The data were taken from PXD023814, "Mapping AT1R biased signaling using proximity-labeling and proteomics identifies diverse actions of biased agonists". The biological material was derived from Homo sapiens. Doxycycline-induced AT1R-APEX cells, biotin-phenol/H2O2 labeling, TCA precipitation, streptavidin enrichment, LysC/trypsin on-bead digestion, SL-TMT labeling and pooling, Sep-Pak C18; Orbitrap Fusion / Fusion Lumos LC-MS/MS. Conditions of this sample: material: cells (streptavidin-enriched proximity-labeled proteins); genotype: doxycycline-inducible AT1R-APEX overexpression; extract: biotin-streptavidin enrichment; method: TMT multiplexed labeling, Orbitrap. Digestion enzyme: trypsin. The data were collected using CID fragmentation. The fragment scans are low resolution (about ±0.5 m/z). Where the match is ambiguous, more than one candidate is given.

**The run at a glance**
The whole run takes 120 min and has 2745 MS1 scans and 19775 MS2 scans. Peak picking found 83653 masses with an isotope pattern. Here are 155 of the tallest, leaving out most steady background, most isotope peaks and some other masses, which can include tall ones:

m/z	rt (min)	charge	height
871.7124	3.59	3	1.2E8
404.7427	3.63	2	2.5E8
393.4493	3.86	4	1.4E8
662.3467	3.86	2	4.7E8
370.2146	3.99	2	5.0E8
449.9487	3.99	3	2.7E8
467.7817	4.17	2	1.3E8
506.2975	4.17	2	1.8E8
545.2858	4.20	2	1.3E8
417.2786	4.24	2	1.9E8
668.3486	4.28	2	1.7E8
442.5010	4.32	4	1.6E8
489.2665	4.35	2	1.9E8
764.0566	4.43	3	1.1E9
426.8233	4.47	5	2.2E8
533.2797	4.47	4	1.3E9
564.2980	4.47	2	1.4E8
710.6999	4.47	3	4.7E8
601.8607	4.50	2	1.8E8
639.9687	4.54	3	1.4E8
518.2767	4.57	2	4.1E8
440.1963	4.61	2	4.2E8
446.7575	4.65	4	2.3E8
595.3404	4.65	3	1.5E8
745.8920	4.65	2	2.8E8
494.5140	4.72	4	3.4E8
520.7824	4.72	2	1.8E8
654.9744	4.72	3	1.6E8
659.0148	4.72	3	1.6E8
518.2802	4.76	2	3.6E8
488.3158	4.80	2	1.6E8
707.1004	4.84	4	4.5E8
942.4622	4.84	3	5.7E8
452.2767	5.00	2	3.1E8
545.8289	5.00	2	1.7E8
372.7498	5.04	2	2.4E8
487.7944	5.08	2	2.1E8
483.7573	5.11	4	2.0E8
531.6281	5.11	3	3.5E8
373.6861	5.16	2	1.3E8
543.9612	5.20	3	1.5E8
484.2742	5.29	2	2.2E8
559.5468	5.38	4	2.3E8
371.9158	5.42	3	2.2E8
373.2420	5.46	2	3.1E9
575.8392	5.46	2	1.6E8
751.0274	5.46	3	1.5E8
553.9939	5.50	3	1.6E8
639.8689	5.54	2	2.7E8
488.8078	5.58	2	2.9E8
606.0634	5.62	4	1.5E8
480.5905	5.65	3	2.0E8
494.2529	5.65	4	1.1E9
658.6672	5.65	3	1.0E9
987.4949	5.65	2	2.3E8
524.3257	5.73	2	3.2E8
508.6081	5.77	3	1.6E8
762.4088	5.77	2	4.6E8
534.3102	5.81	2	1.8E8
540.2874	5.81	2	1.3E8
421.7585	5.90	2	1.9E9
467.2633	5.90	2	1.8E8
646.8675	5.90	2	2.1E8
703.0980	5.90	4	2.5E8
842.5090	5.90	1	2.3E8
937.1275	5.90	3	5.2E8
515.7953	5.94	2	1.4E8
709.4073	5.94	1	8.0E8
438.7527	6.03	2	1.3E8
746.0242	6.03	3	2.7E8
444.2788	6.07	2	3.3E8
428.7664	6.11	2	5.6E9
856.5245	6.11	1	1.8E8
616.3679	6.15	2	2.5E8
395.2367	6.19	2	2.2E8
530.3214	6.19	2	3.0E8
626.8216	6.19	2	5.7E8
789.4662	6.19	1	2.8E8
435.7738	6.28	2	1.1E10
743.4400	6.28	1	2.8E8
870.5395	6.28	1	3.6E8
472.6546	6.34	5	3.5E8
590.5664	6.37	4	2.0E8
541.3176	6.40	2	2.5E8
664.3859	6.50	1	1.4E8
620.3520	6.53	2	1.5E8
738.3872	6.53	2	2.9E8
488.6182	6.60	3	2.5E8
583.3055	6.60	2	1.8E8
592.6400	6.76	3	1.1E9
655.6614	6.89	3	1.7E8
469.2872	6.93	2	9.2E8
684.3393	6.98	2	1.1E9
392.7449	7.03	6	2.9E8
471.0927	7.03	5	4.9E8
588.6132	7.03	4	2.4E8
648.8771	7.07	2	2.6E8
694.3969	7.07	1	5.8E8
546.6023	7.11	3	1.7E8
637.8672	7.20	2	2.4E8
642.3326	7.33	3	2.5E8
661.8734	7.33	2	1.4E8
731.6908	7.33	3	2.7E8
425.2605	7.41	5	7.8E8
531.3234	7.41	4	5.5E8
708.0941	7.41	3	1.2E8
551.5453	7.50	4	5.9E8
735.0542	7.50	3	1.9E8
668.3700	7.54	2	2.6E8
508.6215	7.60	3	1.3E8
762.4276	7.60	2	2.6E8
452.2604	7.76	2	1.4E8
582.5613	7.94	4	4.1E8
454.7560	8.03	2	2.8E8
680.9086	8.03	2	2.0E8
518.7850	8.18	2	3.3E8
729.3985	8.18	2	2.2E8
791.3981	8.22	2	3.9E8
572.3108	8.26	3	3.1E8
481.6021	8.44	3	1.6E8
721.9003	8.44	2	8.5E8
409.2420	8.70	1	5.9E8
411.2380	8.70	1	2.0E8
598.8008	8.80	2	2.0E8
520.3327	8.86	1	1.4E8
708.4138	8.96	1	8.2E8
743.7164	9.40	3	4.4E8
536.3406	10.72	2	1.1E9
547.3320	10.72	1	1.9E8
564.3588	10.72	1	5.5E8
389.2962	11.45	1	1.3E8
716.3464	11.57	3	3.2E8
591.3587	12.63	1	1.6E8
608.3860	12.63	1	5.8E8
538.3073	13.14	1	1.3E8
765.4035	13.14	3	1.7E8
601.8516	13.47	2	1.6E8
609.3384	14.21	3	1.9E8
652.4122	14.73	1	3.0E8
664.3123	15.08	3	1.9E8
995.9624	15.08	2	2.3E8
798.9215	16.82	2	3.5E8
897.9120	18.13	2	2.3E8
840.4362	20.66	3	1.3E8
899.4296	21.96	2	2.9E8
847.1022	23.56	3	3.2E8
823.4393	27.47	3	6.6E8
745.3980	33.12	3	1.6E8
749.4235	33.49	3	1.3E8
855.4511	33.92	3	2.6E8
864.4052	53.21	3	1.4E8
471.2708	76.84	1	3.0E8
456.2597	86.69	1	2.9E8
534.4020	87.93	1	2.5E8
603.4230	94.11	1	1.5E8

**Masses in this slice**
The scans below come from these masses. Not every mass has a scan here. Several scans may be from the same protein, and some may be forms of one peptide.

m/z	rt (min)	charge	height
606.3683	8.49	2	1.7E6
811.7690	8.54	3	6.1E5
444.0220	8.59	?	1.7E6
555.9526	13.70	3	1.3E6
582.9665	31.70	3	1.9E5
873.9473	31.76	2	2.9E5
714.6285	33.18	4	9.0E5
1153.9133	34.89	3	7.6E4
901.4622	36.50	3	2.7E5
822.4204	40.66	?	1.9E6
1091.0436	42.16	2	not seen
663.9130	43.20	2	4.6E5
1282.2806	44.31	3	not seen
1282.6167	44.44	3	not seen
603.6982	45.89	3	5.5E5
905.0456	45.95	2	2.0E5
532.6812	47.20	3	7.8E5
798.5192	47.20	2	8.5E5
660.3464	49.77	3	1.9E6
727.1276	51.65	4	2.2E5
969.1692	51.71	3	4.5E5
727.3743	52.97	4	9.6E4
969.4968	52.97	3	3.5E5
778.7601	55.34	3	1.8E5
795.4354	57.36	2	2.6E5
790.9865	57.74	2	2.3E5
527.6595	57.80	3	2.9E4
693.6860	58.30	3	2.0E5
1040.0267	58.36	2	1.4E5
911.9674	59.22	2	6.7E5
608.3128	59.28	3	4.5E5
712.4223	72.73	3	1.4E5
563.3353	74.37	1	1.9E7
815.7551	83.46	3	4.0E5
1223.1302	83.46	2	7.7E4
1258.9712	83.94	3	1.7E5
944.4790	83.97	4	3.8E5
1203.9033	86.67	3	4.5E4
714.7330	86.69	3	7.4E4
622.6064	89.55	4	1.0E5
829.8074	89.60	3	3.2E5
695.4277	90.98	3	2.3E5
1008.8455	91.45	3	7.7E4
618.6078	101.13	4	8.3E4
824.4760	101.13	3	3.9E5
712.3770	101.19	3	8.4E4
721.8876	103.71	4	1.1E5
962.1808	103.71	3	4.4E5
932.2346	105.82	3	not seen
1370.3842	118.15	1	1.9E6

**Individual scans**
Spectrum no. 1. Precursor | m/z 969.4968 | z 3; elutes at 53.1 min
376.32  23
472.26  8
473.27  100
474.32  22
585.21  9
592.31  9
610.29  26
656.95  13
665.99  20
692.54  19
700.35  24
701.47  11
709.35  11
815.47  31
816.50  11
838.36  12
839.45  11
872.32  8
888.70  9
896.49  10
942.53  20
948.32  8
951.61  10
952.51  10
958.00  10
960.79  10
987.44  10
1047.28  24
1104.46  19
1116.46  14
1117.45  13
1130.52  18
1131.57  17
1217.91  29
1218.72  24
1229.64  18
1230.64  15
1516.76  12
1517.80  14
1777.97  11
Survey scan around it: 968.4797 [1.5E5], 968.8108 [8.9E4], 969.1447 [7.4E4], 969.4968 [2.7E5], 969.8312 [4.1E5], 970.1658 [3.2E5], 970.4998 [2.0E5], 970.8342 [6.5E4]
Assignments:
376.32: y1 +K[TMT6plex]
473.27: y2 +P
610.29: y3 +H
709.35: y4 +V
838.36: y5 +E
1130.52: y7 +YE
960.79: y14++
1104.46: y17++ +N[Deamidated]GD
472.26: b2 +[TMT6plex]-IE
585.21: b3 +I
700.35: b4 +D
815.47: b5 +N[Deamidated]
872.32: b6 +G
987.44: b7 +D
1116.46: b8 +E
1229.64: b9 +L
665.99: b10++ +T
1516.76: b12 +AD
888.70: b14++ +FL
592.31: y3-H2O
951.61: y14-H2O++
656.95: b10-H2O++
1217.91: y19++ or b19++
474.32: y2 13C
816.50: b5 13C
1230.64: b9 13C
1517.80: b12 13C
First choice: [TMT6plex]-IEIDN[Deamidated]GDELTADFLYEEVHPK[TMT6plex] (prob. 98%)

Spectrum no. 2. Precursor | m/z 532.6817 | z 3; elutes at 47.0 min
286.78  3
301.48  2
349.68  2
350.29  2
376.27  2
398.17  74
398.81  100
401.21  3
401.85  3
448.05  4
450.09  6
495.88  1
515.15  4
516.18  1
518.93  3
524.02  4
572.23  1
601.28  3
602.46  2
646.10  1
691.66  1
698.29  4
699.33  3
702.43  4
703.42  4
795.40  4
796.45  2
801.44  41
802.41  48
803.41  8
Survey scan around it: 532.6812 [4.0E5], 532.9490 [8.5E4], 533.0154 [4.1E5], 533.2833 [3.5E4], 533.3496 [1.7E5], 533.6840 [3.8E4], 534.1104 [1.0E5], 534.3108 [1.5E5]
Assignments:
601.28: y3 +PQK[TMT6plex]
698.29: y4 +P
795.40: y5 +P
398.17: y5++
702.43: b4
801.44: b5 +V
401.21: b5++
796.45: y5 13C
First choice: [TMT6plex]-LFLVVPPPQK[TMT6plex] (prob. 99%)

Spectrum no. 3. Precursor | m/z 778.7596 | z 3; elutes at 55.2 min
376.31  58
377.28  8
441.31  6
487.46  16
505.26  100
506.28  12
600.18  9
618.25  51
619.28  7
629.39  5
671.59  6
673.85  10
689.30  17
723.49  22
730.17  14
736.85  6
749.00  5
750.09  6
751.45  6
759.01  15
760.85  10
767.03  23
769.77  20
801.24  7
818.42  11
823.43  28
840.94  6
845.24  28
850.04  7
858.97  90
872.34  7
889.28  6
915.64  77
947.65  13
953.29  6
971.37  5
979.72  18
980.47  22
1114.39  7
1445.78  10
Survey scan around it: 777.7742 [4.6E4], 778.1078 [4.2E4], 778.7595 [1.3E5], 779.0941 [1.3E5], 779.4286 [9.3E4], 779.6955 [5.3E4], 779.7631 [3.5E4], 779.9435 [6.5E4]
Assignments:
376.31: y1 +K[TMT6plex]
505.26: y2 +E
618.25: y3 +L
689.30: y4 +A
818.42: y5 +E
889.28: y6 +A
947.65: y16++
441.31: b4
629.39: b6 +ST
730.17: b7 +T
845.24: b8 +D
673.85: b13++
1445.78: b14 +V
723.49: b14++
759.01: b15++ +A
823.43: b16++ +E
858.97: b17++ +A
915.64: b18++ +L
980.47: b19++ +E
600.18: y3-H2O
801.24: y5-NH3
872.34: y6-NH3
750.09: b15-H2O++
850.04: b17-H2O++
377.28: y1 13C
506.28: y2 13C
619.28: y3 13C
First choice: TILLSTTDPADFAVAEALEK[TMT6plex] (prob. 99%)

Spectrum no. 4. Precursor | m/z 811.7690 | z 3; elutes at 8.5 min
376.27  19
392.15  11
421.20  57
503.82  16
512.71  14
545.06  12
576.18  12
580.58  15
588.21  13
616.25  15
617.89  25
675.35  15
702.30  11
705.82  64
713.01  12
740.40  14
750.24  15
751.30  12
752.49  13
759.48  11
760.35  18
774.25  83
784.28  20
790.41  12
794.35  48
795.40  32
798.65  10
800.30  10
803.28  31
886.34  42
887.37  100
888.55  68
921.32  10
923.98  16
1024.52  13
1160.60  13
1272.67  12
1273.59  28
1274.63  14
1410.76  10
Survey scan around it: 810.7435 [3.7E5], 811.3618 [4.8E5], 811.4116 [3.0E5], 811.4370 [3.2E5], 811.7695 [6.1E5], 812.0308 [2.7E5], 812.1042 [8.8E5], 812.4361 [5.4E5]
Assignments:
376.27: y1 +K[TMT6plex]
576.18: y3 +AE
675.35: y4 +V
790.41: y5 +N[Deamidated]
887.37: y6 +P
1024.52: y7 +H
512.71: y7++
794.35: y13++
923.98: y15++ +YP
616.25: y15+++
750.24: b4
580.58: b9++
1272.67: b10 +I
705.82: b11++ +H
774.25: b12++ +H
886.34: b6-H2O
888.55: y6 13C
First choice: [TMT6plex]-DQNYPGAIAIHHPN[Deamidated]VAEK[TMT6plex] (prob. 75%); alternatively [TMT6plex]-DQN[Deamidated]YPGAIAIHHPNVAEK[TMT6plex] (prob. 15%)
Too few site-determining ions to place the modification firmly.

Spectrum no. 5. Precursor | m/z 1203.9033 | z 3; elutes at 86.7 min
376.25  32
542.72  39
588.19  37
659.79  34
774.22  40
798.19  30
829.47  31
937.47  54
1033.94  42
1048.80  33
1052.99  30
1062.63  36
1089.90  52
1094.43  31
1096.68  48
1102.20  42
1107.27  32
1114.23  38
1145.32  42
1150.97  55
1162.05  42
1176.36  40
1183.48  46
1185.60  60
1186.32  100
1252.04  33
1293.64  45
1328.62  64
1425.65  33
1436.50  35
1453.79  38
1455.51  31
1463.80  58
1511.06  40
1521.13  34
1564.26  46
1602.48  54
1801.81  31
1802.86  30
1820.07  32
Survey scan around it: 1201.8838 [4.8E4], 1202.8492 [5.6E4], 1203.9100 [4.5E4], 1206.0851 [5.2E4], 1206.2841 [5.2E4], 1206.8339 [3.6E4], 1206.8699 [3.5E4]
Assignments: none
First choice: unidentified

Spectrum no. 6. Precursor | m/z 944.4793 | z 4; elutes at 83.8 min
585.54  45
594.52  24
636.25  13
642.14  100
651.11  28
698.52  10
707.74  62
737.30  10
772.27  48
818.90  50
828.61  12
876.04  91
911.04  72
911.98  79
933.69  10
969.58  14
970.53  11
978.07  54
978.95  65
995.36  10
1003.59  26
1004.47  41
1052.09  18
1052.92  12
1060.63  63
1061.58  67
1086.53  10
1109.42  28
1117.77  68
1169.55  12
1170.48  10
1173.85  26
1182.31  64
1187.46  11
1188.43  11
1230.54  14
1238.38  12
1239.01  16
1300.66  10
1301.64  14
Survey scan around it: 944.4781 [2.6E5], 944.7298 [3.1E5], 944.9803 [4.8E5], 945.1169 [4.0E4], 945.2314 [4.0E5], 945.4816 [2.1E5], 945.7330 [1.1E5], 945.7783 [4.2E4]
Assignments:
911.04: y15++
1003.59: y17++ +NA
1060.63: y18++ +N
1238.38: y21++ +LEL
636.25: b4
737.30: b5 +T
1086.53: b8 +SDF
1187.46: b9 +T
1300.66: b10 +L
828.61: b13++ +LEL
978.07: b16++ +NNA
1169.55: b9-H2O
933.69: b15-H2O++
1004.47: b17-H2O++
1061.58: b18-H2O++
1170.48: b9-H2O 13C
First choice: [TMT6plex]-ATYATSDFTLLELNNAANPAFNLFWAGWDRR (prob. 90%)

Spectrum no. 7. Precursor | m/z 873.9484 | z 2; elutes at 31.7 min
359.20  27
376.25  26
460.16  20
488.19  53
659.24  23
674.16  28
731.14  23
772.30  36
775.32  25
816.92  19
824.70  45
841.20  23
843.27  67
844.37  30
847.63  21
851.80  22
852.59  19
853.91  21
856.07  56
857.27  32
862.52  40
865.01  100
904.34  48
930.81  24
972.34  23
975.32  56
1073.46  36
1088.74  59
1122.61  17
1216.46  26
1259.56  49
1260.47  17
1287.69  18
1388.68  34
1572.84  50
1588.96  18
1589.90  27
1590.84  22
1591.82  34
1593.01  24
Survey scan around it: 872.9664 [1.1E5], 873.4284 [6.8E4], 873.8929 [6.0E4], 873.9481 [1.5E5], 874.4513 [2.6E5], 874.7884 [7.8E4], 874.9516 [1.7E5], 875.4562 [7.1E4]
Assignments:
659.24: y6
772.30: y7 +I
843.27: y8 +A
972.34: y9 +E
1073.46: y10 +T
1259.56: y11 +W
1388.68: y12 +E
359.20: b1 +[TMT6plex]-E
488.19: b2 +E
674.16: b3 +W
775.32: b4 +T
904.34: b5 +E
975.32: b6 +A
1216.46: b8 +IQ
1287.69: b9 +A
1572.84: b12 +VAD
460.16: y4 or a2
865.01: precursor-H2O++
844.37: y8 13C
1260.47: y11 13C
First choice: [TMT6plex]-EEWTEAIQAVADR (prob. 99%)

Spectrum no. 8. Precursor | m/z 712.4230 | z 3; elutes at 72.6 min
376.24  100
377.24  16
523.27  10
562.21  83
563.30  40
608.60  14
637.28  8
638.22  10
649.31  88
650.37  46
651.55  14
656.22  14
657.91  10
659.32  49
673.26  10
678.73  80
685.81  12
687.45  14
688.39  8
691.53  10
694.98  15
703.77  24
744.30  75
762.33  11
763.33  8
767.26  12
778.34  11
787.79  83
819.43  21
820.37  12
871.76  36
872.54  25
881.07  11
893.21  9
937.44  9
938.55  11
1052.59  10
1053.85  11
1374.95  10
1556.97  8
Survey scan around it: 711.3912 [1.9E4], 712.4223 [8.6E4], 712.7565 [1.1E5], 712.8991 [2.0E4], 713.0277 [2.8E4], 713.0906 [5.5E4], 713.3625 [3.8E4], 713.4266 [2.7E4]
Assignments:
376.24: y1 +K[TMT6plex]
562.21: y2 +W
649.31: y3 +S
762.33: y4 +I
819.43: y5 +G
656.22: y9++
937.44: b7
1052.59: b8 +D
608.60: b9++ +Y
659.32: b10++ +T
687.45: b11++ +G
744.30: b12++ +I
787.79: b13++ +S
637.28: b4-NH3
778.34: b13-H2O++
377.24: y1 13C
563.30: y2 13C
650.37: y3 13C
820.37: y5 13C
First choice: [TMT6plex]-PLLTLGLDYTGISWK[TMT6plex] (prob. 99%)

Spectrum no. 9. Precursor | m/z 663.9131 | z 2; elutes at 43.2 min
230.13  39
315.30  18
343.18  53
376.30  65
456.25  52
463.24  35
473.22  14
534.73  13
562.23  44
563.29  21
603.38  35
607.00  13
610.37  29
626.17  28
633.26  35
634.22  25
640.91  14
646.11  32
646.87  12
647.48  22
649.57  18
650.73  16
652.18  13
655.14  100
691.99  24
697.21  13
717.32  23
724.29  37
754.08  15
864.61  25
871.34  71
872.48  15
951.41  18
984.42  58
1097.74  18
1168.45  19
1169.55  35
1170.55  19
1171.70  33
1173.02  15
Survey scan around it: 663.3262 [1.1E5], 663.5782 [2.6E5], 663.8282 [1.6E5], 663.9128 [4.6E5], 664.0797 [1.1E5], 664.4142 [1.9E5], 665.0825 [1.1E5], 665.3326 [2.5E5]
Assignments:
376.30: y1 +K[TMT6plex]
463.24: y2 +S
610.37: y3 +F
724.29: y4 +N
871.34: y5 +F
984.42: y6 +L
343.18: b1 +[TMT6plex]-L
456.25: b2 +L
603.38: b3 +F
717.32: b4 +N
864.61: b5 +F
951.41: b6 +S
315.30: a1
655.14: precursor-H2O++
872.48: y5 13C
First choice: [TMT6plex]-LLFNFSK[TMT6plex] (prob. 99%)

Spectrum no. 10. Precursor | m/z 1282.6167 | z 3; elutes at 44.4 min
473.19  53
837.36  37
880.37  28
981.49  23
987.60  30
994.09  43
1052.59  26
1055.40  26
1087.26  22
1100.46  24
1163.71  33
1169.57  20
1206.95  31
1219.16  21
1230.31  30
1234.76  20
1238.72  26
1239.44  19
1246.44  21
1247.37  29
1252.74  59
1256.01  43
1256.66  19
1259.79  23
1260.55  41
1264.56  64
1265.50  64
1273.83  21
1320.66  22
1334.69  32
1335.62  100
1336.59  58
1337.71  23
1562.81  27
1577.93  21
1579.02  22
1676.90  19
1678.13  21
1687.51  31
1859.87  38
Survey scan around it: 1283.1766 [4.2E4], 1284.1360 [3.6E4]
Assignments:
473.19: y2 +PK[TMT6plex]
981.49: y6
1052.59: y7 +A
1238.72: y8 +W
1335.62: y9 +P
837.36: y12++ +PQL
994.09: y15++ +PES
1055.40: b7
1169.57: b8 +N
1256.01: b21++
1246.44: b21-H2O++
1678.13: b28-H2O++ or b28-NH3++
1336.59: y9 13C
First choice: [TMT6plex]-SEGFELYNNSTQN[Deamidated]GSPESPQLPWAEYSEPK[TMT6plex] selected as M+1 (prob. 70%); alternatively [TMT6plex]-SEGFELYNN[Deamidated]STQNGSPESPQLPWAEYSEPK[TMT6plex] selected as M+1 (prob. 10%)

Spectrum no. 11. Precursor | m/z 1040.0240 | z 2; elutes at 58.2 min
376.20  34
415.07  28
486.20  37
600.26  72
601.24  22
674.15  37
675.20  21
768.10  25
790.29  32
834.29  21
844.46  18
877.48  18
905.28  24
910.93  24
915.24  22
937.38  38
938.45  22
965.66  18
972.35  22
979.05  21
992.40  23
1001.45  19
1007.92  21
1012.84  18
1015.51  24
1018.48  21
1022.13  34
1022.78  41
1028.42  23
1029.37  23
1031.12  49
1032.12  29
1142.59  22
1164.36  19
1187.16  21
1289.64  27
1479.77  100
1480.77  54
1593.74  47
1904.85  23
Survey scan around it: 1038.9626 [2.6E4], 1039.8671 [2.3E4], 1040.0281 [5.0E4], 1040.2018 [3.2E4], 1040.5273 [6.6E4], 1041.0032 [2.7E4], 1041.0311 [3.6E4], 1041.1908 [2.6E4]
Assignments:
790.29: y6
937.38: y7 +F
1164.36: y9 +NL
1479.77: y12 +PAF
1593.74: y13 +N
415.07: b2 +[TMT6plex]-NA
486.20: b3 +A
600.26: b4 +N
915.24: b7 +PAF
1029.37: b8 +N
1142.59: b9 +L
1289.64: b10 +F
1904.85: b15
1001.45: a8
1031.12: precursor-H2O++
601.24: b4 13C
938.45: y7 13C
1480.77: y12 13C
First choice: [TMT6plex]-NAANPAFNLFWAGWDR (prob. 99%)

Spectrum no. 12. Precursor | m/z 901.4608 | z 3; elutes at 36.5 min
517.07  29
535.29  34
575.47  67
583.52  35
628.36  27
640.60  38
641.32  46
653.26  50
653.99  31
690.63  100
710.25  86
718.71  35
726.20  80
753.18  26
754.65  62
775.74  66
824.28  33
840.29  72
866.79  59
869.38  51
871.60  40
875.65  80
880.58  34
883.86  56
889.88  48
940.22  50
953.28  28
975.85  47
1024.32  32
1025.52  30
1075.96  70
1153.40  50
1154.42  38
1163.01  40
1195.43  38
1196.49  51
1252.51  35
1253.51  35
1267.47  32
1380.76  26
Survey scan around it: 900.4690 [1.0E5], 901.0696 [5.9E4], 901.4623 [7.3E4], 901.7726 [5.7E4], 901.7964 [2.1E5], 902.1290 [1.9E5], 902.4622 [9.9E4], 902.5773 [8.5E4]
Assignments:
753.18: y6
824.28: y7 +A
953.28: y8 +E
1024.32: y9 +A
1153.40: y10 +E
690.63: y12++ +LI
628.36: b4
583.52: b9++
718.71: b12++ +GTL
775.74: b13++ +I
840.29: b14++ +E
875.65: b15++ +A
940.22: b16++ +E
975.85: b17++ +A
1163.01: b20++ +C[Carbamidomethyl]DV
517.07: b8-H2O++
1154.42: y10 13C
First choice: [TMT6plex]-AVVELHTADGTLIEAEAC[Carbamidomethyl]DVGFR (prob. 90%)

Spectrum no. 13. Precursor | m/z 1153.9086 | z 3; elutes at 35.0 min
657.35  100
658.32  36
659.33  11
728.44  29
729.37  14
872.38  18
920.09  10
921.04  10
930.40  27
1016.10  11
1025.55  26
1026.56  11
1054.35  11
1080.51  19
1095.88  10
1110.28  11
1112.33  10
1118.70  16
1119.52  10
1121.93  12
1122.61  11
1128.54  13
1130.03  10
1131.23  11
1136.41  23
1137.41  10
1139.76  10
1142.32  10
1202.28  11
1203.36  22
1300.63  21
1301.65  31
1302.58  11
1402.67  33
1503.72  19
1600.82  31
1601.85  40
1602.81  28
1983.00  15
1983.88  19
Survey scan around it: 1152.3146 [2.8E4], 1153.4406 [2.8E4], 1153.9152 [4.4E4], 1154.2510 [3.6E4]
Assignments:
657.35: y4
728.44: y5 +A
1025.55: y8 +PAE
930.40: y17++
1080.51: y20++ +GDQ[Deamidated]
1130.03: y21++ +V
1300.63: b10
1601.85: b13 +GDQ[Deamidated]
872.38: y16-H2O++
658.32: y4 13C
729.37: y5 13C
1026.56: y8 13C
1602.81: b13 13C
First choice: [TMT6plex]-LIDLEDSADVGDQ[Deamidated]PGEVGYSGSPAEAPPSK[TMT6plex] (prob. 50%)

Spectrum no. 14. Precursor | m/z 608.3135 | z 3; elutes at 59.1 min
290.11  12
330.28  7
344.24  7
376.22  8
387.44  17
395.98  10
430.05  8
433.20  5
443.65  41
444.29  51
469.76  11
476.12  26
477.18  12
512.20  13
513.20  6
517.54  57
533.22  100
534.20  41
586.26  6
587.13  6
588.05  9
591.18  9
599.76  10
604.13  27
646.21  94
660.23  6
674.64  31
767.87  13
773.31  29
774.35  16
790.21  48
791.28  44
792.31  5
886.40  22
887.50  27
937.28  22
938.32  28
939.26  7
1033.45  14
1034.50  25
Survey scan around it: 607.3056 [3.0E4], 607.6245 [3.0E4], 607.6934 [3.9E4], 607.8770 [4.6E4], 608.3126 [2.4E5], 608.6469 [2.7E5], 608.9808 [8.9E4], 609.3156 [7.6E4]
Relative to scan 11, this peptide measures about 256.11 Da lighter. Shared peaks include scan 11's y6 and y7. Moved by the same mass: scan 11's b4 to 344.24 (b1 here), b8 to 773.31 (b5 here), b9 to 886.40 (b6 here), b10 to 1033.45 (b7 here).
Assignments:
290.11: y2 +DR
476.12: y3 +W
533.22: y4 +G
604.13: y5 +A
790.21: y6 +W
395.98: y6++
937.28: y7 +F
344.24: b1 +[TMT6plex]-N
512.20: b3 +PA
330.28: b4++ +F
773.31: b5 +N
886.40: b6 +L
443.65: b6++
1033.45: b7 +F
517.54: b7++
646.21: b9++ +WA
674.64: b10++ +G
767.87: b11++ +W
586.26: y5-H2O
587.13: y5-NH3
534.20: y4 13C
774.35: b5 13C
First choice: [TMT6plex]-NPAFNLFWAGWDR (prob. 99%)

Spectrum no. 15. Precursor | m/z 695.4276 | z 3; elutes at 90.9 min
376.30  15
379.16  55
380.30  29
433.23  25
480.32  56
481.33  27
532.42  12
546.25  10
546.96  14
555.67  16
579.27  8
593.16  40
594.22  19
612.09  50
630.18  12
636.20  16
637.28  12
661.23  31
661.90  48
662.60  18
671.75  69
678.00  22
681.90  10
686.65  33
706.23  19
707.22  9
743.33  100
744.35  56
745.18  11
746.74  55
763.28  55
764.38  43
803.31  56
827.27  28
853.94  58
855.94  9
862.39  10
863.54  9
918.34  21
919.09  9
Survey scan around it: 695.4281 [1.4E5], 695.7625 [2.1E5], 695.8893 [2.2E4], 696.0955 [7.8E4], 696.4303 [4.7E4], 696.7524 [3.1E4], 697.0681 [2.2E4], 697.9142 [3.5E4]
Assignments:
379.16: y3 +FGR
480.32: y4 +T
593.16: y5 +I
706.23: y6 +L
763.28: y7 +G
862.39: y8 +V
671.75: y13++
630.18: b4
743.33: b5 +L
555.67: b9++
612.09: b10++ +L
661.90: b11++ +V
746.74: b13++ +GL
803.31: b14++ +I
853.94: b15++ +T
546.25: b9-H2O++
594.22: y5 13C
707.22: y6 13C
744.35: b5 13C
First choice: [TMT6plex]-SLSLLPPTALVGLITFGR (prob. 90%)

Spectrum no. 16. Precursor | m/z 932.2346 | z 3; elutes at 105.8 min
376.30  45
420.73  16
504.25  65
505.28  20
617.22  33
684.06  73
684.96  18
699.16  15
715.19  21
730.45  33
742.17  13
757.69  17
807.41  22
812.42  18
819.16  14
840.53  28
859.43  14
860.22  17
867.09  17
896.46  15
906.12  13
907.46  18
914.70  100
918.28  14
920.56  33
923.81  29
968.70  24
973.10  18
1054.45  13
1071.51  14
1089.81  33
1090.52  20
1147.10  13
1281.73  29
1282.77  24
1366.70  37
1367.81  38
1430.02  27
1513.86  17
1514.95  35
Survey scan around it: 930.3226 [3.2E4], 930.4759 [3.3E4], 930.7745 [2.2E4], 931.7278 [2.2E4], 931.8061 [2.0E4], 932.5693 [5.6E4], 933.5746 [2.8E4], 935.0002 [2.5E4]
Assignments:
376.30: y1 +K[TMT6plex]
504.25: y2 +Q
617.22: y3 +L
730.45: y4 +I
859.43: y5 +E
1281.73: y9
715.19: y10++ +F
840.53: b6
420.73: b6++
1366.70: b11
684.06: b11++
1513.86: b12 +F
757.69: b12++
968.70: b16++
1089.81: b18++ +EI
812.42: a6
505.28: y2 13C
1282.77: y9 13C
1367.81: b11 13C
First choice: [TMT6plex]-AQIQAVIDANIFPVLIEILQK[TMT6plex] (prob. 90%)

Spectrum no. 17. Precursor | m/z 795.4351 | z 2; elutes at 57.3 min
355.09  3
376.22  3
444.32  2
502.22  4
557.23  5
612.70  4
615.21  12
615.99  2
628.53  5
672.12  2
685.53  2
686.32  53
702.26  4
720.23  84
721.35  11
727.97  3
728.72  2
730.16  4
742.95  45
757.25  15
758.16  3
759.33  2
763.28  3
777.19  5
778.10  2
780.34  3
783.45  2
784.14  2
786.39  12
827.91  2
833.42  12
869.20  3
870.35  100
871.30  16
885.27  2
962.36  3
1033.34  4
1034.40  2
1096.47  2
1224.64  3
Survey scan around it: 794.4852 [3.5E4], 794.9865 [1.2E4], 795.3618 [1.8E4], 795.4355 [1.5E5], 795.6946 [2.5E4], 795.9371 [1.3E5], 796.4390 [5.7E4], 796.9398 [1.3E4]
Assignments:
720.23: y6
833.42: y7 +I
962.36: y8 +E
1033.34: y9 +A
444.32: b2 +[TMT6plex]-DV
557.23: b3 +L
757.25: b5 +AE
870.35: b6 +I
1096.47: b8 +PE
1224.64: b9 +Q
702.26: y6-H2O
786.39: precursor-H2O++
721.35: y6 13C
758.16: b5 13C
871.30: b6 13C
1034.40: y9 13C
First choice: [TMT6plex]-DVLAEIPEQFLS (prob. 99%)

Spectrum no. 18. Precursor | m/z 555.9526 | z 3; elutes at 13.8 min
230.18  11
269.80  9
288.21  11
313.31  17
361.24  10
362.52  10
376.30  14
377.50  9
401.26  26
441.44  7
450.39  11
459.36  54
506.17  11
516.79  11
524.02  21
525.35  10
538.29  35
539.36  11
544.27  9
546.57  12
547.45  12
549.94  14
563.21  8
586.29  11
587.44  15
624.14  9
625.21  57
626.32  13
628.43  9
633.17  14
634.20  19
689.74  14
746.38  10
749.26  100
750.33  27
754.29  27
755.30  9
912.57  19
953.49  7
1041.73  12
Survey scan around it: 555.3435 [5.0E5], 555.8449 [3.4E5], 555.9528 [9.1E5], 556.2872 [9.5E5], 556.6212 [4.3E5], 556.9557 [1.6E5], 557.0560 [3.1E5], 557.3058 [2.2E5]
Assignments:
288.21: y2 +LR
401.26: y3 +L
538.29: y4 +H
269.80: y4++
625.21: y5 +S
313.31: y5++
754.29: y6 +E
459.36: y7++ +Y
516.79: y8++ +D
506.17: b2 +[TMT6plex]-FE
563.21: b3 +G
634.20: b4 +A
749.26: b5 +D
633.17: b9++
689.74: b10++ +L
746.38: b11++ +L
450.39: y7-H2O++
549.94: precursor-H2O+++
539.36: y4 13C
626.32: y5 13C
750.33: b5 13C
755.30: y6 13C
First choice: [TMT6plex]-FEGADYESHLLR (prob. 99%)

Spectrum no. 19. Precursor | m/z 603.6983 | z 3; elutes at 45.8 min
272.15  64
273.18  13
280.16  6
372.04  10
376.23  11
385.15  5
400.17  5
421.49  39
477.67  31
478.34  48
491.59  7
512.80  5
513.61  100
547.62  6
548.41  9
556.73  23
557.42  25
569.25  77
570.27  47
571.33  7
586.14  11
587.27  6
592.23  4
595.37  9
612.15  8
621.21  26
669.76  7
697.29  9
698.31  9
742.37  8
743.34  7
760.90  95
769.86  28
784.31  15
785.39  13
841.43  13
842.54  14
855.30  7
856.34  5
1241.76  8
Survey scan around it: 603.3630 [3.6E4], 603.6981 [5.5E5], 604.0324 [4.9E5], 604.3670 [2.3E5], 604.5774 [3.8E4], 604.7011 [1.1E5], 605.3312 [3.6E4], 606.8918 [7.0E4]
Assignments:
272.15: y2 +PR
385.15: y3 +I
569.25: y5 +PS
697.29: y6 +Q
784.31: y7 +S
855.30: y8 +A
742.37: b6
841.43: b7 +V
477.67: b8++ +L
513.61: b9++ +A
556.73: b10++ +S
621.21: b11++ +Q
769.86: b14++ +PSI
856.34: y8 13C
First choice: [TMT6plex]-TGVLAAVLASQPSIPR (prob. 99%)

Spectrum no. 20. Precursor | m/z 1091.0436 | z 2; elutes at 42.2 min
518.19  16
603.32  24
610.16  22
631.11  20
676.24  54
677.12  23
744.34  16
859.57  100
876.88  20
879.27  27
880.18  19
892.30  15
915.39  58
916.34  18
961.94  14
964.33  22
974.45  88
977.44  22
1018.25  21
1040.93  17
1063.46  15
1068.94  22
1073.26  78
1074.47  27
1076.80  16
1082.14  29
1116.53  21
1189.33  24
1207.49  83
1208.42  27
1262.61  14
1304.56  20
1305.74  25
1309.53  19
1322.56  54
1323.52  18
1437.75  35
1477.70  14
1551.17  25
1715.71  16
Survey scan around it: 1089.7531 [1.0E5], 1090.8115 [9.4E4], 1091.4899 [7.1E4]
Assignments:
676.24: y5
892.30: y7 +SE
1207.49: y10 +LTT
1322.56: y11 +D
1437.75: y12 +D
518.19: b2 +[TMT6plex]-C[Carbamidomethyl]Q
631.11: b3 +L
744.34: b4 +L
859.57: b5 +D
974.45: b6 +D
1304.56: y11-H2O
603.32: a3
1477.70: a11
1082.14: precursor-H2O++
677.12: y5 13C
1208.42: y10 13C
1323.52: y11 13C
First choice: [TMT6plex]-C[Carbamidomethyl]QLLDDLTTSEMEQLR (prob. 90%)

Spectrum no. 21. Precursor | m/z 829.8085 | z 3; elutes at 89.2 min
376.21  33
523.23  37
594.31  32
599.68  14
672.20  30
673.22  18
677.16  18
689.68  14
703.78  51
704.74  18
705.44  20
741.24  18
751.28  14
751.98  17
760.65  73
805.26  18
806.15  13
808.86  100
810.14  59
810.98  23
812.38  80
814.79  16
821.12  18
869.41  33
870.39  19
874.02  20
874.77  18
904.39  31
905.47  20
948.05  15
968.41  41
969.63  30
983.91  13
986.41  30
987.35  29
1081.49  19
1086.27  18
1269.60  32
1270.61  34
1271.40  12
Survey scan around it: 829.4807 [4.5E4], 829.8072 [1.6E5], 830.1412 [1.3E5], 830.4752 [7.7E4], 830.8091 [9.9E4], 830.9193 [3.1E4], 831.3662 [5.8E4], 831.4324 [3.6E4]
Assignments:
376.21: y1 +K[TMT6plex]
523.23: y2 +F
594.31: y3 +A
741.24: y4 +M[Oxidation]
869.41: y5 +Q
968.41: y6 +V
1081.49: y7 +L
808.86: y12++
672.20: b4
986.41: b7 +AQD
599.68: b9++ +VL
1269.60: b10 +A
703.78: b11++ +H
760.65: b12++ +L
810.14: b13++ +V
874.02: b14++ +Q
751.28: y11++ or b12-H2O++
870.39: y5 13C
First choice: [TMT6plex]-ITLDAQDVLAHLVQM[Oxidation]AFK[TMT6plex] (prob. 99%)

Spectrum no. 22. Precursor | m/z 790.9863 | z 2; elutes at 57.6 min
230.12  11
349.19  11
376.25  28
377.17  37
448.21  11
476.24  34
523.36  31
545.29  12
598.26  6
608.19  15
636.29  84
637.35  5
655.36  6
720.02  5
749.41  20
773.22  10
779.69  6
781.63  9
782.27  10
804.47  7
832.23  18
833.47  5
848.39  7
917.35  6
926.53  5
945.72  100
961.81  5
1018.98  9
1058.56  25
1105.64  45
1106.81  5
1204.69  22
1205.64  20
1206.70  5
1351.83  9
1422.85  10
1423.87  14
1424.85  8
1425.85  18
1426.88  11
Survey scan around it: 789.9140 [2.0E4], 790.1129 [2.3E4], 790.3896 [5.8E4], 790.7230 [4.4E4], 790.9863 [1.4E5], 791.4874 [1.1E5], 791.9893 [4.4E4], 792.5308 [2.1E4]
Assignments:
376.25: y1 +K[TMT6plex]
523.36: y2 +F
749.41: y4 +IL
848.39: y5 +V
945.72: y6 +P
1105.64: y7 +C[Carbamidomethyl]
1204.69: y8 +V
377.17: b1 +[TMT6plex]-F
476.24: b2 +V
1058.56: b7
349.19: a1
448.21: a2
608.19: a3
804.47: a5
636.29: b3 or y3
1106.81: y7 13C
First choice: [TMT6plex]-FVC[Carbamidomethyl]PVILFK[TMT6plex] (prob. 99%)

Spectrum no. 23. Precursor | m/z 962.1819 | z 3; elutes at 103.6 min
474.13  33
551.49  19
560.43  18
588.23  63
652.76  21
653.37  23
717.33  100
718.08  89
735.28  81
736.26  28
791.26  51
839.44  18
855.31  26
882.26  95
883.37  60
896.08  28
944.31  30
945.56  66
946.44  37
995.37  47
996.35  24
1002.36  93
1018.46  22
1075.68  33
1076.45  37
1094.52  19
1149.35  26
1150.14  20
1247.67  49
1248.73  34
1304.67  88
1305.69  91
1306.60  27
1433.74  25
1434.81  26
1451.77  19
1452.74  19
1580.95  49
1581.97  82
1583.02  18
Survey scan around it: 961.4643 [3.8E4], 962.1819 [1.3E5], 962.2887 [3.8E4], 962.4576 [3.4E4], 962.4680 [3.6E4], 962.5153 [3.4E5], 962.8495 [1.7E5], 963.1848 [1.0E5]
Assignments:
474.13: y4
588.23: y5 +N
735.28: y6 +F
882.26: y7 +F
995.37: y8 +I
1094.52: y9 +V
1304.67: y11 +PI
652.76: y11++
1451.77: y12 +F
1018.46: b7
560.43: b8++ +T
1247.67: b9 +Q
1433.74: b10 +W
791.26: b11++ +F
839.44: b12++ +P
896.08: b13++ +I
945.56: b14++ +V
1002.36: b15++ +I
1075.68: b16++ +F
1149.35: b17++ +F
736.26: y6 13C
996.35: y8 13C
1248.73: b9 13C
1452.74: y12 13C
First choice: [TMT6plex]-AVDLLNYTQWFPIVIFFNPDSR (prob. 99%)

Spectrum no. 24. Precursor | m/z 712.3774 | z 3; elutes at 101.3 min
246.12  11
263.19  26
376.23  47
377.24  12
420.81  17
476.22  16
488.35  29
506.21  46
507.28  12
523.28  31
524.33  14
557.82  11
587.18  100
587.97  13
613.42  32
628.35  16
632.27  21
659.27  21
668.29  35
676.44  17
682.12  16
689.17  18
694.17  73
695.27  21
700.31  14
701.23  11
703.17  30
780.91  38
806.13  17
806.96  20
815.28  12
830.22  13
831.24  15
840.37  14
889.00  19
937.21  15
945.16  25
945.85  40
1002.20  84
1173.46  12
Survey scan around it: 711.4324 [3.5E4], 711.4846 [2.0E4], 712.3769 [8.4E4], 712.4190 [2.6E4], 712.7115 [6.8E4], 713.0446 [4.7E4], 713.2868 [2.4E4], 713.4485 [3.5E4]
Assignments:
246.12: y2 +LN
488.35: y4 +EL
831.24: y8
840.37: b7
420.81: b7++
587.18: b9++ +FW
780.91: b13++
889.00: b15++ +SE
945.85: b16++ +L
1002.20: b17++ +L
628.35: y6-H2O or a5
First choice: [TMT6plex]-NIAGALAFWMANASELLN (prob. 90%)

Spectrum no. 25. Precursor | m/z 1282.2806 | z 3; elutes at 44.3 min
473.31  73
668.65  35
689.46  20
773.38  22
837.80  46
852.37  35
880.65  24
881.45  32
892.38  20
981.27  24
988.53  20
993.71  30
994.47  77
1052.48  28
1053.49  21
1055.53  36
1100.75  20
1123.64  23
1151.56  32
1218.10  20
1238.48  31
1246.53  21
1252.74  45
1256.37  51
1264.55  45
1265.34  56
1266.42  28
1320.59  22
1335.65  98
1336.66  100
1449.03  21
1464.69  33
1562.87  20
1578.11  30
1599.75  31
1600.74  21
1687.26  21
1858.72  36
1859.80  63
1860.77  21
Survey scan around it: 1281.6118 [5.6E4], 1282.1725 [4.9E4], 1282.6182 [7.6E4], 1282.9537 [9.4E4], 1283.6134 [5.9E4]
Assignments:
473.31: y2 +PK[TMT6plex]
689.46: y4 +SE
852.37: y5 +Y
1052.48: y7 +AE
1335.65: y9 +PW
881.45: y13++
994.47: y15++ +PE
1123.64: y18++ +NGS
892.38: b6
1055.53: b7 +Y
1599.75: b12
1151.56: b8-H2O
1246.53: b21-H2O++
1238.48: y8 or y20++
1053.49: y7 13C
1336.66: y9 13C
1600.74: b12 13C
First choice: [TMT6plex]-SEGFELYNNSTQNGSPESPQ[Deamidated]LPWAEYSEPK[TMT6plex] (prob. 65%); alternatively [TMT6plex]-SEGFELYNNSTQN[Deamidated]GSPESPQLPWAEYSEPK[TMT6plex] (prob. 25%)
Too few site-determining ions to place the modification firmly.

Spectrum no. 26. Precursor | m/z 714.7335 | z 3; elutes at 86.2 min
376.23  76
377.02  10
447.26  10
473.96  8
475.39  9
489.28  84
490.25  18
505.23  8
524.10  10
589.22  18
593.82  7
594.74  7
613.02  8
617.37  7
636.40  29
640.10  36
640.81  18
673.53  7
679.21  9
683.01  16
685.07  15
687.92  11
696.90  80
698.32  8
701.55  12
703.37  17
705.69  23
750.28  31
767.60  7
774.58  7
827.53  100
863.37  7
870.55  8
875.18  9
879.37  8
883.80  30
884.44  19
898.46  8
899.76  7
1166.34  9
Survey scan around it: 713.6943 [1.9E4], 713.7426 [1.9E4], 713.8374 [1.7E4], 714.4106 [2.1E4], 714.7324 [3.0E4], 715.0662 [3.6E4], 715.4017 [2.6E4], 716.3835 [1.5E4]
Assignments:
376.23: y1 +K[TMT6plex]
489.28: y2 +I
636.40: y3 +F
750.28: y4 +N
863.37: y5 +L
879.37: b5
1166.34: b8 +ASE
640.10: b9++ +L
696.90: b10++ +L
827.53: b12++ +NF
884.44: b13++ +I
687.92: b10-H2O++
490.25: y2 13C
First choice: [TMT6plex]-FWMANASELLNFIK[TMT6plex] (prob. 99%)

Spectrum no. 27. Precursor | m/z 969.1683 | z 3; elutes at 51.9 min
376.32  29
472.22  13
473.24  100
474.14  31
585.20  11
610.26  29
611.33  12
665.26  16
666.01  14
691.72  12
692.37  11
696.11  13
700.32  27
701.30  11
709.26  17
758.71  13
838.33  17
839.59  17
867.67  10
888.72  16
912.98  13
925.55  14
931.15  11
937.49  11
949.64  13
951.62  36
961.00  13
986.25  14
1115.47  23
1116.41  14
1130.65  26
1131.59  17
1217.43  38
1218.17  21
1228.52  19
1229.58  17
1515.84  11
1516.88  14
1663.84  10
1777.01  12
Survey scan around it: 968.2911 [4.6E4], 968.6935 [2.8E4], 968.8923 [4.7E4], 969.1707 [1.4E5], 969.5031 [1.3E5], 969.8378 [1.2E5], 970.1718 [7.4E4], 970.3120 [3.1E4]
Against scan 1, this peptide measures about 0.99 Da lighter. The peaks in common include that scan's b4, b14++, y1, y2, y3, y4, y5 and y7.
Assignments:
376.32: y1 +K[TMT6plex]
473.24: y2 +P
610.26: y3 +H
709.26: y4 +V
838.33: y5 +E
1130.65: y7 +YE
839.59: y12++
472.22: b2 +[TMT6plex]-IE
585.20: b3 +I
700.32: b4 +D
1115.47: b8
1228.52: b9 +L
665.26: b10++ +T
758.71: b12++ +AD
888.72: b14++ +FL
951.62: y14-H2O++
691.72: b11-H2O++
961.00: b15-H2O++ or y14++
1217.43: y19++ or b19++
474.14: y2 13C
611.33: y3 13C
701.30: b4 13C
1116.41: b8 13C
1131.59: y7 13C
1229.58: b9 13C
First choice: [TMT6plex]-IEIDNGDELTADFLYEEVHPK[TMT6plex] (prob. 99%)

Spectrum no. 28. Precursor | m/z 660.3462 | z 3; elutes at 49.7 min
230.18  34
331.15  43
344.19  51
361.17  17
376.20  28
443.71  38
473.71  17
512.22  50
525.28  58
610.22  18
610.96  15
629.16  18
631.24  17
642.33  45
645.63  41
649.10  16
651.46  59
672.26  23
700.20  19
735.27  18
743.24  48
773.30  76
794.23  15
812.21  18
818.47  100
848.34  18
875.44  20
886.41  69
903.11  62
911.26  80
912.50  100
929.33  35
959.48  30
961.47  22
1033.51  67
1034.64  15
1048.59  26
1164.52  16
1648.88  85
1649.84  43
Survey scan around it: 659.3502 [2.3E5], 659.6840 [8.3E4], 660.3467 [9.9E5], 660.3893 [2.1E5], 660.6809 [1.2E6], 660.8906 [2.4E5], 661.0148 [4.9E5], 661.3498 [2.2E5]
Against scan 14, this peptide measures about 156.10 Da heavier. The peaks in common include scan 14's b1, b3, b5, b6, b6++ and b7. Moved by the same mass, divided by the ion's charge: that scan's y6++ to 473.71 (y7++ here).
Assignments:
331.15: y2 +RR
473.71: y7++
818.47: y13++
344.19: b1 +[TMT6plex]-N
512.22: b3 +PA
773.30: b5 +FN
886.41: b6 +L
443.71: b6++
1033.51: b7 +F
610.22: b8++ +W
645.63: b9++ +A
1648.88: b12 +GWD
903.11: b13++ +R
672.26: y5-NH3
631.24: a4
1034.64: b7 13C
1649.84: b12 13C
First choice: [TMT6plex]-NPAFNLFWAGWDRR (prob. 99%)

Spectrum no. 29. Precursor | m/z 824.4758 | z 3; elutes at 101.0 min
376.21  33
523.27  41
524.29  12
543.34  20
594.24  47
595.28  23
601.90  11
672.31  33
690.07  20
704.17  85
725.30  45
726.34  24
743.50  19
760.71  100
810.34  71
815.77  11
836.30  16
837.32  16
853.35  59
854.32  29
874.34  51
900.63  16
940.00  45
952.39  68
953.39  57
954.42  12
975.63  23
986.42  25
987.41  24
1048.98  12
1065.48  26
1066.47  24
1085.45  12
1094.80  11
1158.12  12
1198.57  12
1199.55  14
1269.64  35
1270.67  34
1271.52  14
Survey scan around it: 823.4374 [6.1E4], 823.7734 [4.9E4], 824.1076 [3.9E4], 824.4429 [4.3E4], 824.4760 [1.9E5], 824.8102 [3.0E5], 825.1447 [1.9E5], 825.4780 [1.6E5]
Against scan 21, the neutral mass is about 16.00 Da lighter. The peaks in common include scan 21's b10, b11++, b12++, b13++, b14++, y1, y2 and y3. Shifted by that mass: scan 21's y4 to 725.30, y5 to 853.35, y6 to 952.39, y7 to 1065.48.
Assignments:
376.21: y1 +K[TMT6plex]
523.27: y2 +F
594.24: y3 +A
725.30: y4 +M
853.35: y5 +Q
952.39: y6 +V
1065.48: y7 +L
601.90: y8++ +H
743.50: y11++ +VLA
900.63: y14++ +AQD
672.31: b4
986.42: b7 +AQD
1085.45: b8 +V
543.34: b8++
1198.57: b9 +L
1269.64: b10 +A
704.17: b11++ +H
760.71: b12++ +L
810.34: b13++ +V
874.34: b14++ +Q
940.00: b15++ +M
1048.98: b17++ +AF
836.30: y5-NH3
524.29: y2 13C
595.28: y3 13C
726.34: y4 13C
854.32: y5 13C
1270.67: b10 13C
First choice: [TMT6plex]-ITLDAQDVLAHLVQMAFK[TMT6plex] (prob. 99%)

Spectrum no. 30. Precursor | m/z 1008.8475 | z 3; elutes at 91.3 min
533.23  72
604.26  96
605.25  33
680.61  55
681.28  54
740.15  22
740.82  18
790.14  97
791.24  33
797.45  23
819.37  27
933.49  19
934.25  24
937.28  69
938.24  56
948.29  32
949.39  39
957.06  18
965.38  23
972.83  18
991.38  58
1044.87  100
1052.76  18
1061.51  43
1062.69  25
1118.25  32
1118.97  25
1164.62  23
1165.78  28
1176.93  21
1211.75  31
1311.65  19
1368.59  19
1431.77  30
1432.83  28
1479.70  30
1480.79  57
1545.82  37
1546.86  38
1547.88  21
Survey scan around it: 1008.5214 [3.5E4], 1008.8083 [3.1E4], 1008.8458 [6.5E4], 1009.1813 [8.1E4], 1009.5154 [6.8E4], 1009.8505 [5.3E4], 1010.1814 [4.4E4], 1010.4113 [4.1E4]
Relative to scan 11, the neutral mass is about 945.49 Da heavier. Recurring here: scan 11's y6, y7, y9 and y12. Shifted by that mass: that scan's b3 to 1431.77 (b11 here), b4 to 1545.82 (b12 here).
Assignments:
533.23: y4
604.26: y5 +A
790.14: y6 +W
937.28: y7 +F
1164.62: y9 +NL
1311.65: y10 +F
1479.70: y12 +PA
740.15: y12++
797.45: y13++ +N
819.37: b5
948.29: b6 +E
1061.51: b7 +L
1431.77: b11
1545.82: b12 +N
1044.87: b17++
1118.25: b18++ +F
1368.59: b22++
605.25: y5 13C
791.24: y6 13C
1062.69: b7 13C
1432.83: b11 13C
1546.86: b12 13C
First choice: [TMT6plex]-DFTLLELNNAANPAFNLFWAGWDR (prob. 90%)

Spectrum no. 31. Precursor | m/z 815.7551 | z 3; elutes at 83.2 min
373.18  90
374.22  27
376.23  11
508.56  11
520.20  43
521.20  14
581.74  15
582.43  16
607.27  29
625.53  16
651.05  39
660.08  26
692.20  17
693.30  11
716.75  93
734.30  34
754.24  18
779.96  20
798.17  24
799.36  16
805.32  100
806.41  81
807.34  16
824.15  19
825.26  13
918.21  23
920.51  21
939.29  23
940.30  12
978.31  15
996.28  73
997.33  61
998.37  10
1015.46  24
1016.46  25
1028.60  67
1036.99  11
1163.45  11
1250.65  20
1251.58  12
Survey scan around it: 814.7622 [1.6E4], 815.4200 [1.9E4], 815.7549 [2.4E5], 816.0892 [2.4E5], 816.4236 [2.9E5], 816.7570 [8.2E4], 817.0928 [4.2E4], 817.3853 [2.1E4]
Assignments:
373.18: y3 +PTR
520.20: y4 +F
607.27: y5 +S
824.15: y7 +GC[Carbamidomethyl]
939.29: y8 +D
996.28: y9 +G
692.20: b3 +[TMT6plex]-YWL
805.32: b4 +L
1015.46: b6 +PI
581.74: b7++ +F
754.24: b11++
1036.99: b16++
978.31: y9-H2O
374.22: y3 13C
521.20: y4 13C
825.26: y7 13C
940.30: y8 13C
First choice: [TMT6plex]-YWLLPIFSSLGDGC[Carbamidomethyl]SFPTR (prob. 99%)

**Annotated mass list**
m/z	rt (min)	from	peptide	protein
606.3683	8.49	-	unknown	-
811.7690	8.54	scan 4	[TMT6plex]-DQNYPGAIAIHHPN[Deamidated]VAEK[TMT6plex] (site uncertain)	Protease 1 (P15636) of Achromobacter lyticus, a contaminant
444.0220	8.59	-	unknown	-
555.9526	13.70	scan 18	[TMT6plex]-FEGADYESHLLR	AFDN
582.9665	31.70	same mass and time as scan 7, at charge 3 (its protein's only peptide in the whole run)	[TMT6plex]-EEWTEAIQAVADR	AKT3 (rests on one peptide)
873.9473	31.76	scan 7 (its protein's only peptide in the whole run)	[TMT6plex]-EEWTEAIQAVADR	AKT3 (rests on one peptide)
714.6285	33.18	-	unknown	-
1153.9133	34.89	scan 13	[TMT6plex]-LIDLEDSADVGDQ[Deamidated]PGEVGYSGSPAEAPPSK[TMT6plex] (only a guess)	REPS1, if the peptide is right
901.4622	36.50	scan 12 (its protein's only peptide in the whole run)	[TMT6plex]-AVVELHTADGTLIEAEAC[Carbamidomethyl]DVGFR	lacZ (rests on one peptide)
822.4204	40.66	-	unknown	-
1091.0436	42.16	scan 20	[TMT6plex]-C[Carbamidomethyl]QLLDDLTTSEMEQLR	USP24
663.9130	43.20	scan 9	[TMT6plex]-LLFNFSK[TMT6plex]	SLC4A4
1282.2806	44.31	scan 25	[TMT6plex]-SEGFELYNNSTQNGSPESPQ[Deamidated]LPWAEYSEPK[TMT6plex] (site uncertain)	AFDN
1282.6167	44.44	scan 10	[TMT6plex]-SEGFELYNNSTQN[Deamidated]GSPESPQLPWAEYSEPK[TMT6plex] selected as M+1 (uncertain)	AFDN, if the peptide is right
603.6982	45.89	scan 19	[TMT6plex]-TGVLAAVLASQPSIPR	REPS1
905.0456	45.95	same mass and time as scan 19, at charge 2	[TMT6plex]-TGVLAAVLASQPSIPR	REPS1
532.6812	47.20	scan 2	[TMT6plex]-LFLVVPPPQK[TMT6plex]	NHSL1
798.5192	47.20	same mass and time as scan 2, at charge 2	[TMT6plex]-LFLVVPPPQK[TMT6plex]	NHSL1
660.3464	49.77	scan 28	[TMT6plex]-NPAFNLFWAGWDRR	Protease 1 (P15636) of Achromobacter lyticus, a contaminant
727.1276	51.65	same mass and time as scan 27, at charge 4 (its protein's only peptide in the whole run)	[TMT6plex]-IEIDNGDELTADFLYEEVHPK[TMT6plex]	TWF1 (rests on one peptide)
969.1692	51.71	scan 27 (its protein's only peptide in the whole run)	[TMT6plex]-IEIDNGDELTADFLYEEVHPK[TMT6plex]	TWF1 (rests on one peptide)
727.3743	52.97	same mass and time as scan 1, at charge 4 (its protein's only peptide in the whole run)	[TMT6plex]-IEIDN[Deamidated]GDELTADFLYEEVHPK[TMT6plex]	TWF1 (rests on one peptide)
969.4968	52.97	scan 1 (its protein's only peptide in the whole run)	[TMT6plex]-IEIDN[Deamidated]GDELTADFLYEEVHPK[TMT6plex]	TWF1 (rests on one peptide)
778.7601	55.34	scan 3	TILLSTTDPADFAVAEALEK[TMT6plex]	AFDN
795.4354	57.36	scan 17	[TMT6plex]-DVLAEIPEQFLS	CPNE8
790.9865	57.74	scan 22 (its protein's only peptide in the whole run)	[TMT6plex]-FVC[Carbamidomethyl]PVILFK[TMT6plex]	MTMR14 (rests on one peptide)
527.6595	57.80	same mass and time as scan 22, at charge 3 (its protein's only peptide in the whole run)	[TMT6plex]-FVC[Carbamidomethyl]PVILFK[TMT6plex]	MTMR14 (rests on one peptide)
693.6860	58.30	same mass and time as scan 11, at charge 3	[TMT6plex]-NAANPAFNLFWAGWDR	Protease 1 (P15636) of Achromobacter lyticus, a contaminant
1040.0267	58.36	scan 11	[TMT6plex]-NAANPAFNLFWAGWDR	Protease 1 (P15636) of Achromobacter lyticus, a contaminant
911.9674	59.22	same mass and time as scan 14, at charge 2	[TMT6plex]-NPAFNLFWAGWDR	Protease 1 (P15636) of Achromobacter lyticus, a contaminant
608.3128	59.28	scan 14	[TMT6plex]-NPAFNLFWAGWDR	Protease 1 (P15636) of Achromobacter lyticus, a contaminant
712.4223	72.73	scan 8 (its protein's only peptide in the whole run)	[TMT6plex]-PLLTLGLDYTGISWK[TMT6plex]	XPNPEP1 (rests on one peptide)
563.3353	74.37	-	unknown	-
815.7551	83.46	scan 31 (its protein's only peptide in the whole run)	[TMT6plex]-YWLLPIFSSLGDGC[Carbamidomethyl]SFPTR	ZDHHC20 (rests on one peptide)
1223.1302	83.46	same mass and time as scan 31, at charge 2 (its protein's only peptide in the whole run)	[TMT6plex]-YWLLPIFSSLGDGC[Carbamidomethyl]SFPTR	ZDHHC20 (rests on one peptide)
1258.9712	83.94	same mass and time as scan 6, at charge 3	[TMT6plex]-ATYATSDFTLLELNNAANPAFNLFWAGWDRR	Protease 1 (P15636) of Achromobacter lyticus, a contaminant
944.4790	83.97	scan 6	[TMT6plex]-ATYATSDFTLLELNNAANPAFNLFWAGWDRR	Protease 1 (P15636) of Achromobacter lyticus, a contaminant
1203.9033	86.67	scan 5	unknown	-
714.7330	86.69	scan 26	[TMT6plex]-FWMANASELLNFIK[TMT6plex]	AFDN
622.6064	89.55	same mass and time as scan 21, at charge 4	[TMT6plex]-ITLDAQDVLAHLVQM[Oxidation]AFK[TMT6plex]	AFDN
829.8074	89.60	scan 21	[TMT6plex]-ITLDAQDVLAHLVQM[Oxidation]AFK[TMT6plex]	AFDN
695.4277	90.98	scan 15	[TMT6plex]-SLSLLPPTALVGLITFGR	SEC23A
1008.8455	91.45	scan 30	[TMT6plex]-DFTLLELNNAANPAFNLFWAGWDR	Protease 1 (P15636) of Achromobacter lyticus, a contaminant
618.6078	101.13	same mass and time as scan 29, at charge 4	[TMT6plex]-ITLDAQDVLAHLVQMAFK[TMT6plex]	AFDN
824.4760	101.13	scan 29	[TMT6plex]-ITLDAQDVLAHLVQMAFK[TMT6plex]	AFDN
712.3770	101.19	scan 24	[TMT6plex]-NIAGALAFWMANASELLN	AFDN
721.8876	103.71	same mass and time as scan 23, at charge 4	[TMT6plex]-AVDLLNYTQWFPIVIFFNPDSR	TJP2
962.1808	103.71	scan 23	[TMT6plex]-AVDLLNYTQWFPIVIFFNPDSR	TJP2
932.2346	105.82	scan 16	[TMT6plex]-AQIQAVIDANIFPVLIEILQK[TMT6plex]	KPNA6 (or a close relative)
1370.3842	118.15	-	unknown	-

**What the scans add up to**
- Scans 3, 18, 21, 24, 25, 26 and 29: 6 peptides of Afadin (AFDN, P55196). These scans cover residues 265-284, 683-703, 711-728, 981-992 and 1126-1155 of its 1824 residues. Scan 10 may belong here too.
- Scans 4, 6, 11, 14, 28 and 30: 6 peptides of Protease 1 (P15636, Achromobacter lyticus), a common contaminant. These scans cover residues 312-360 of its 653 residues.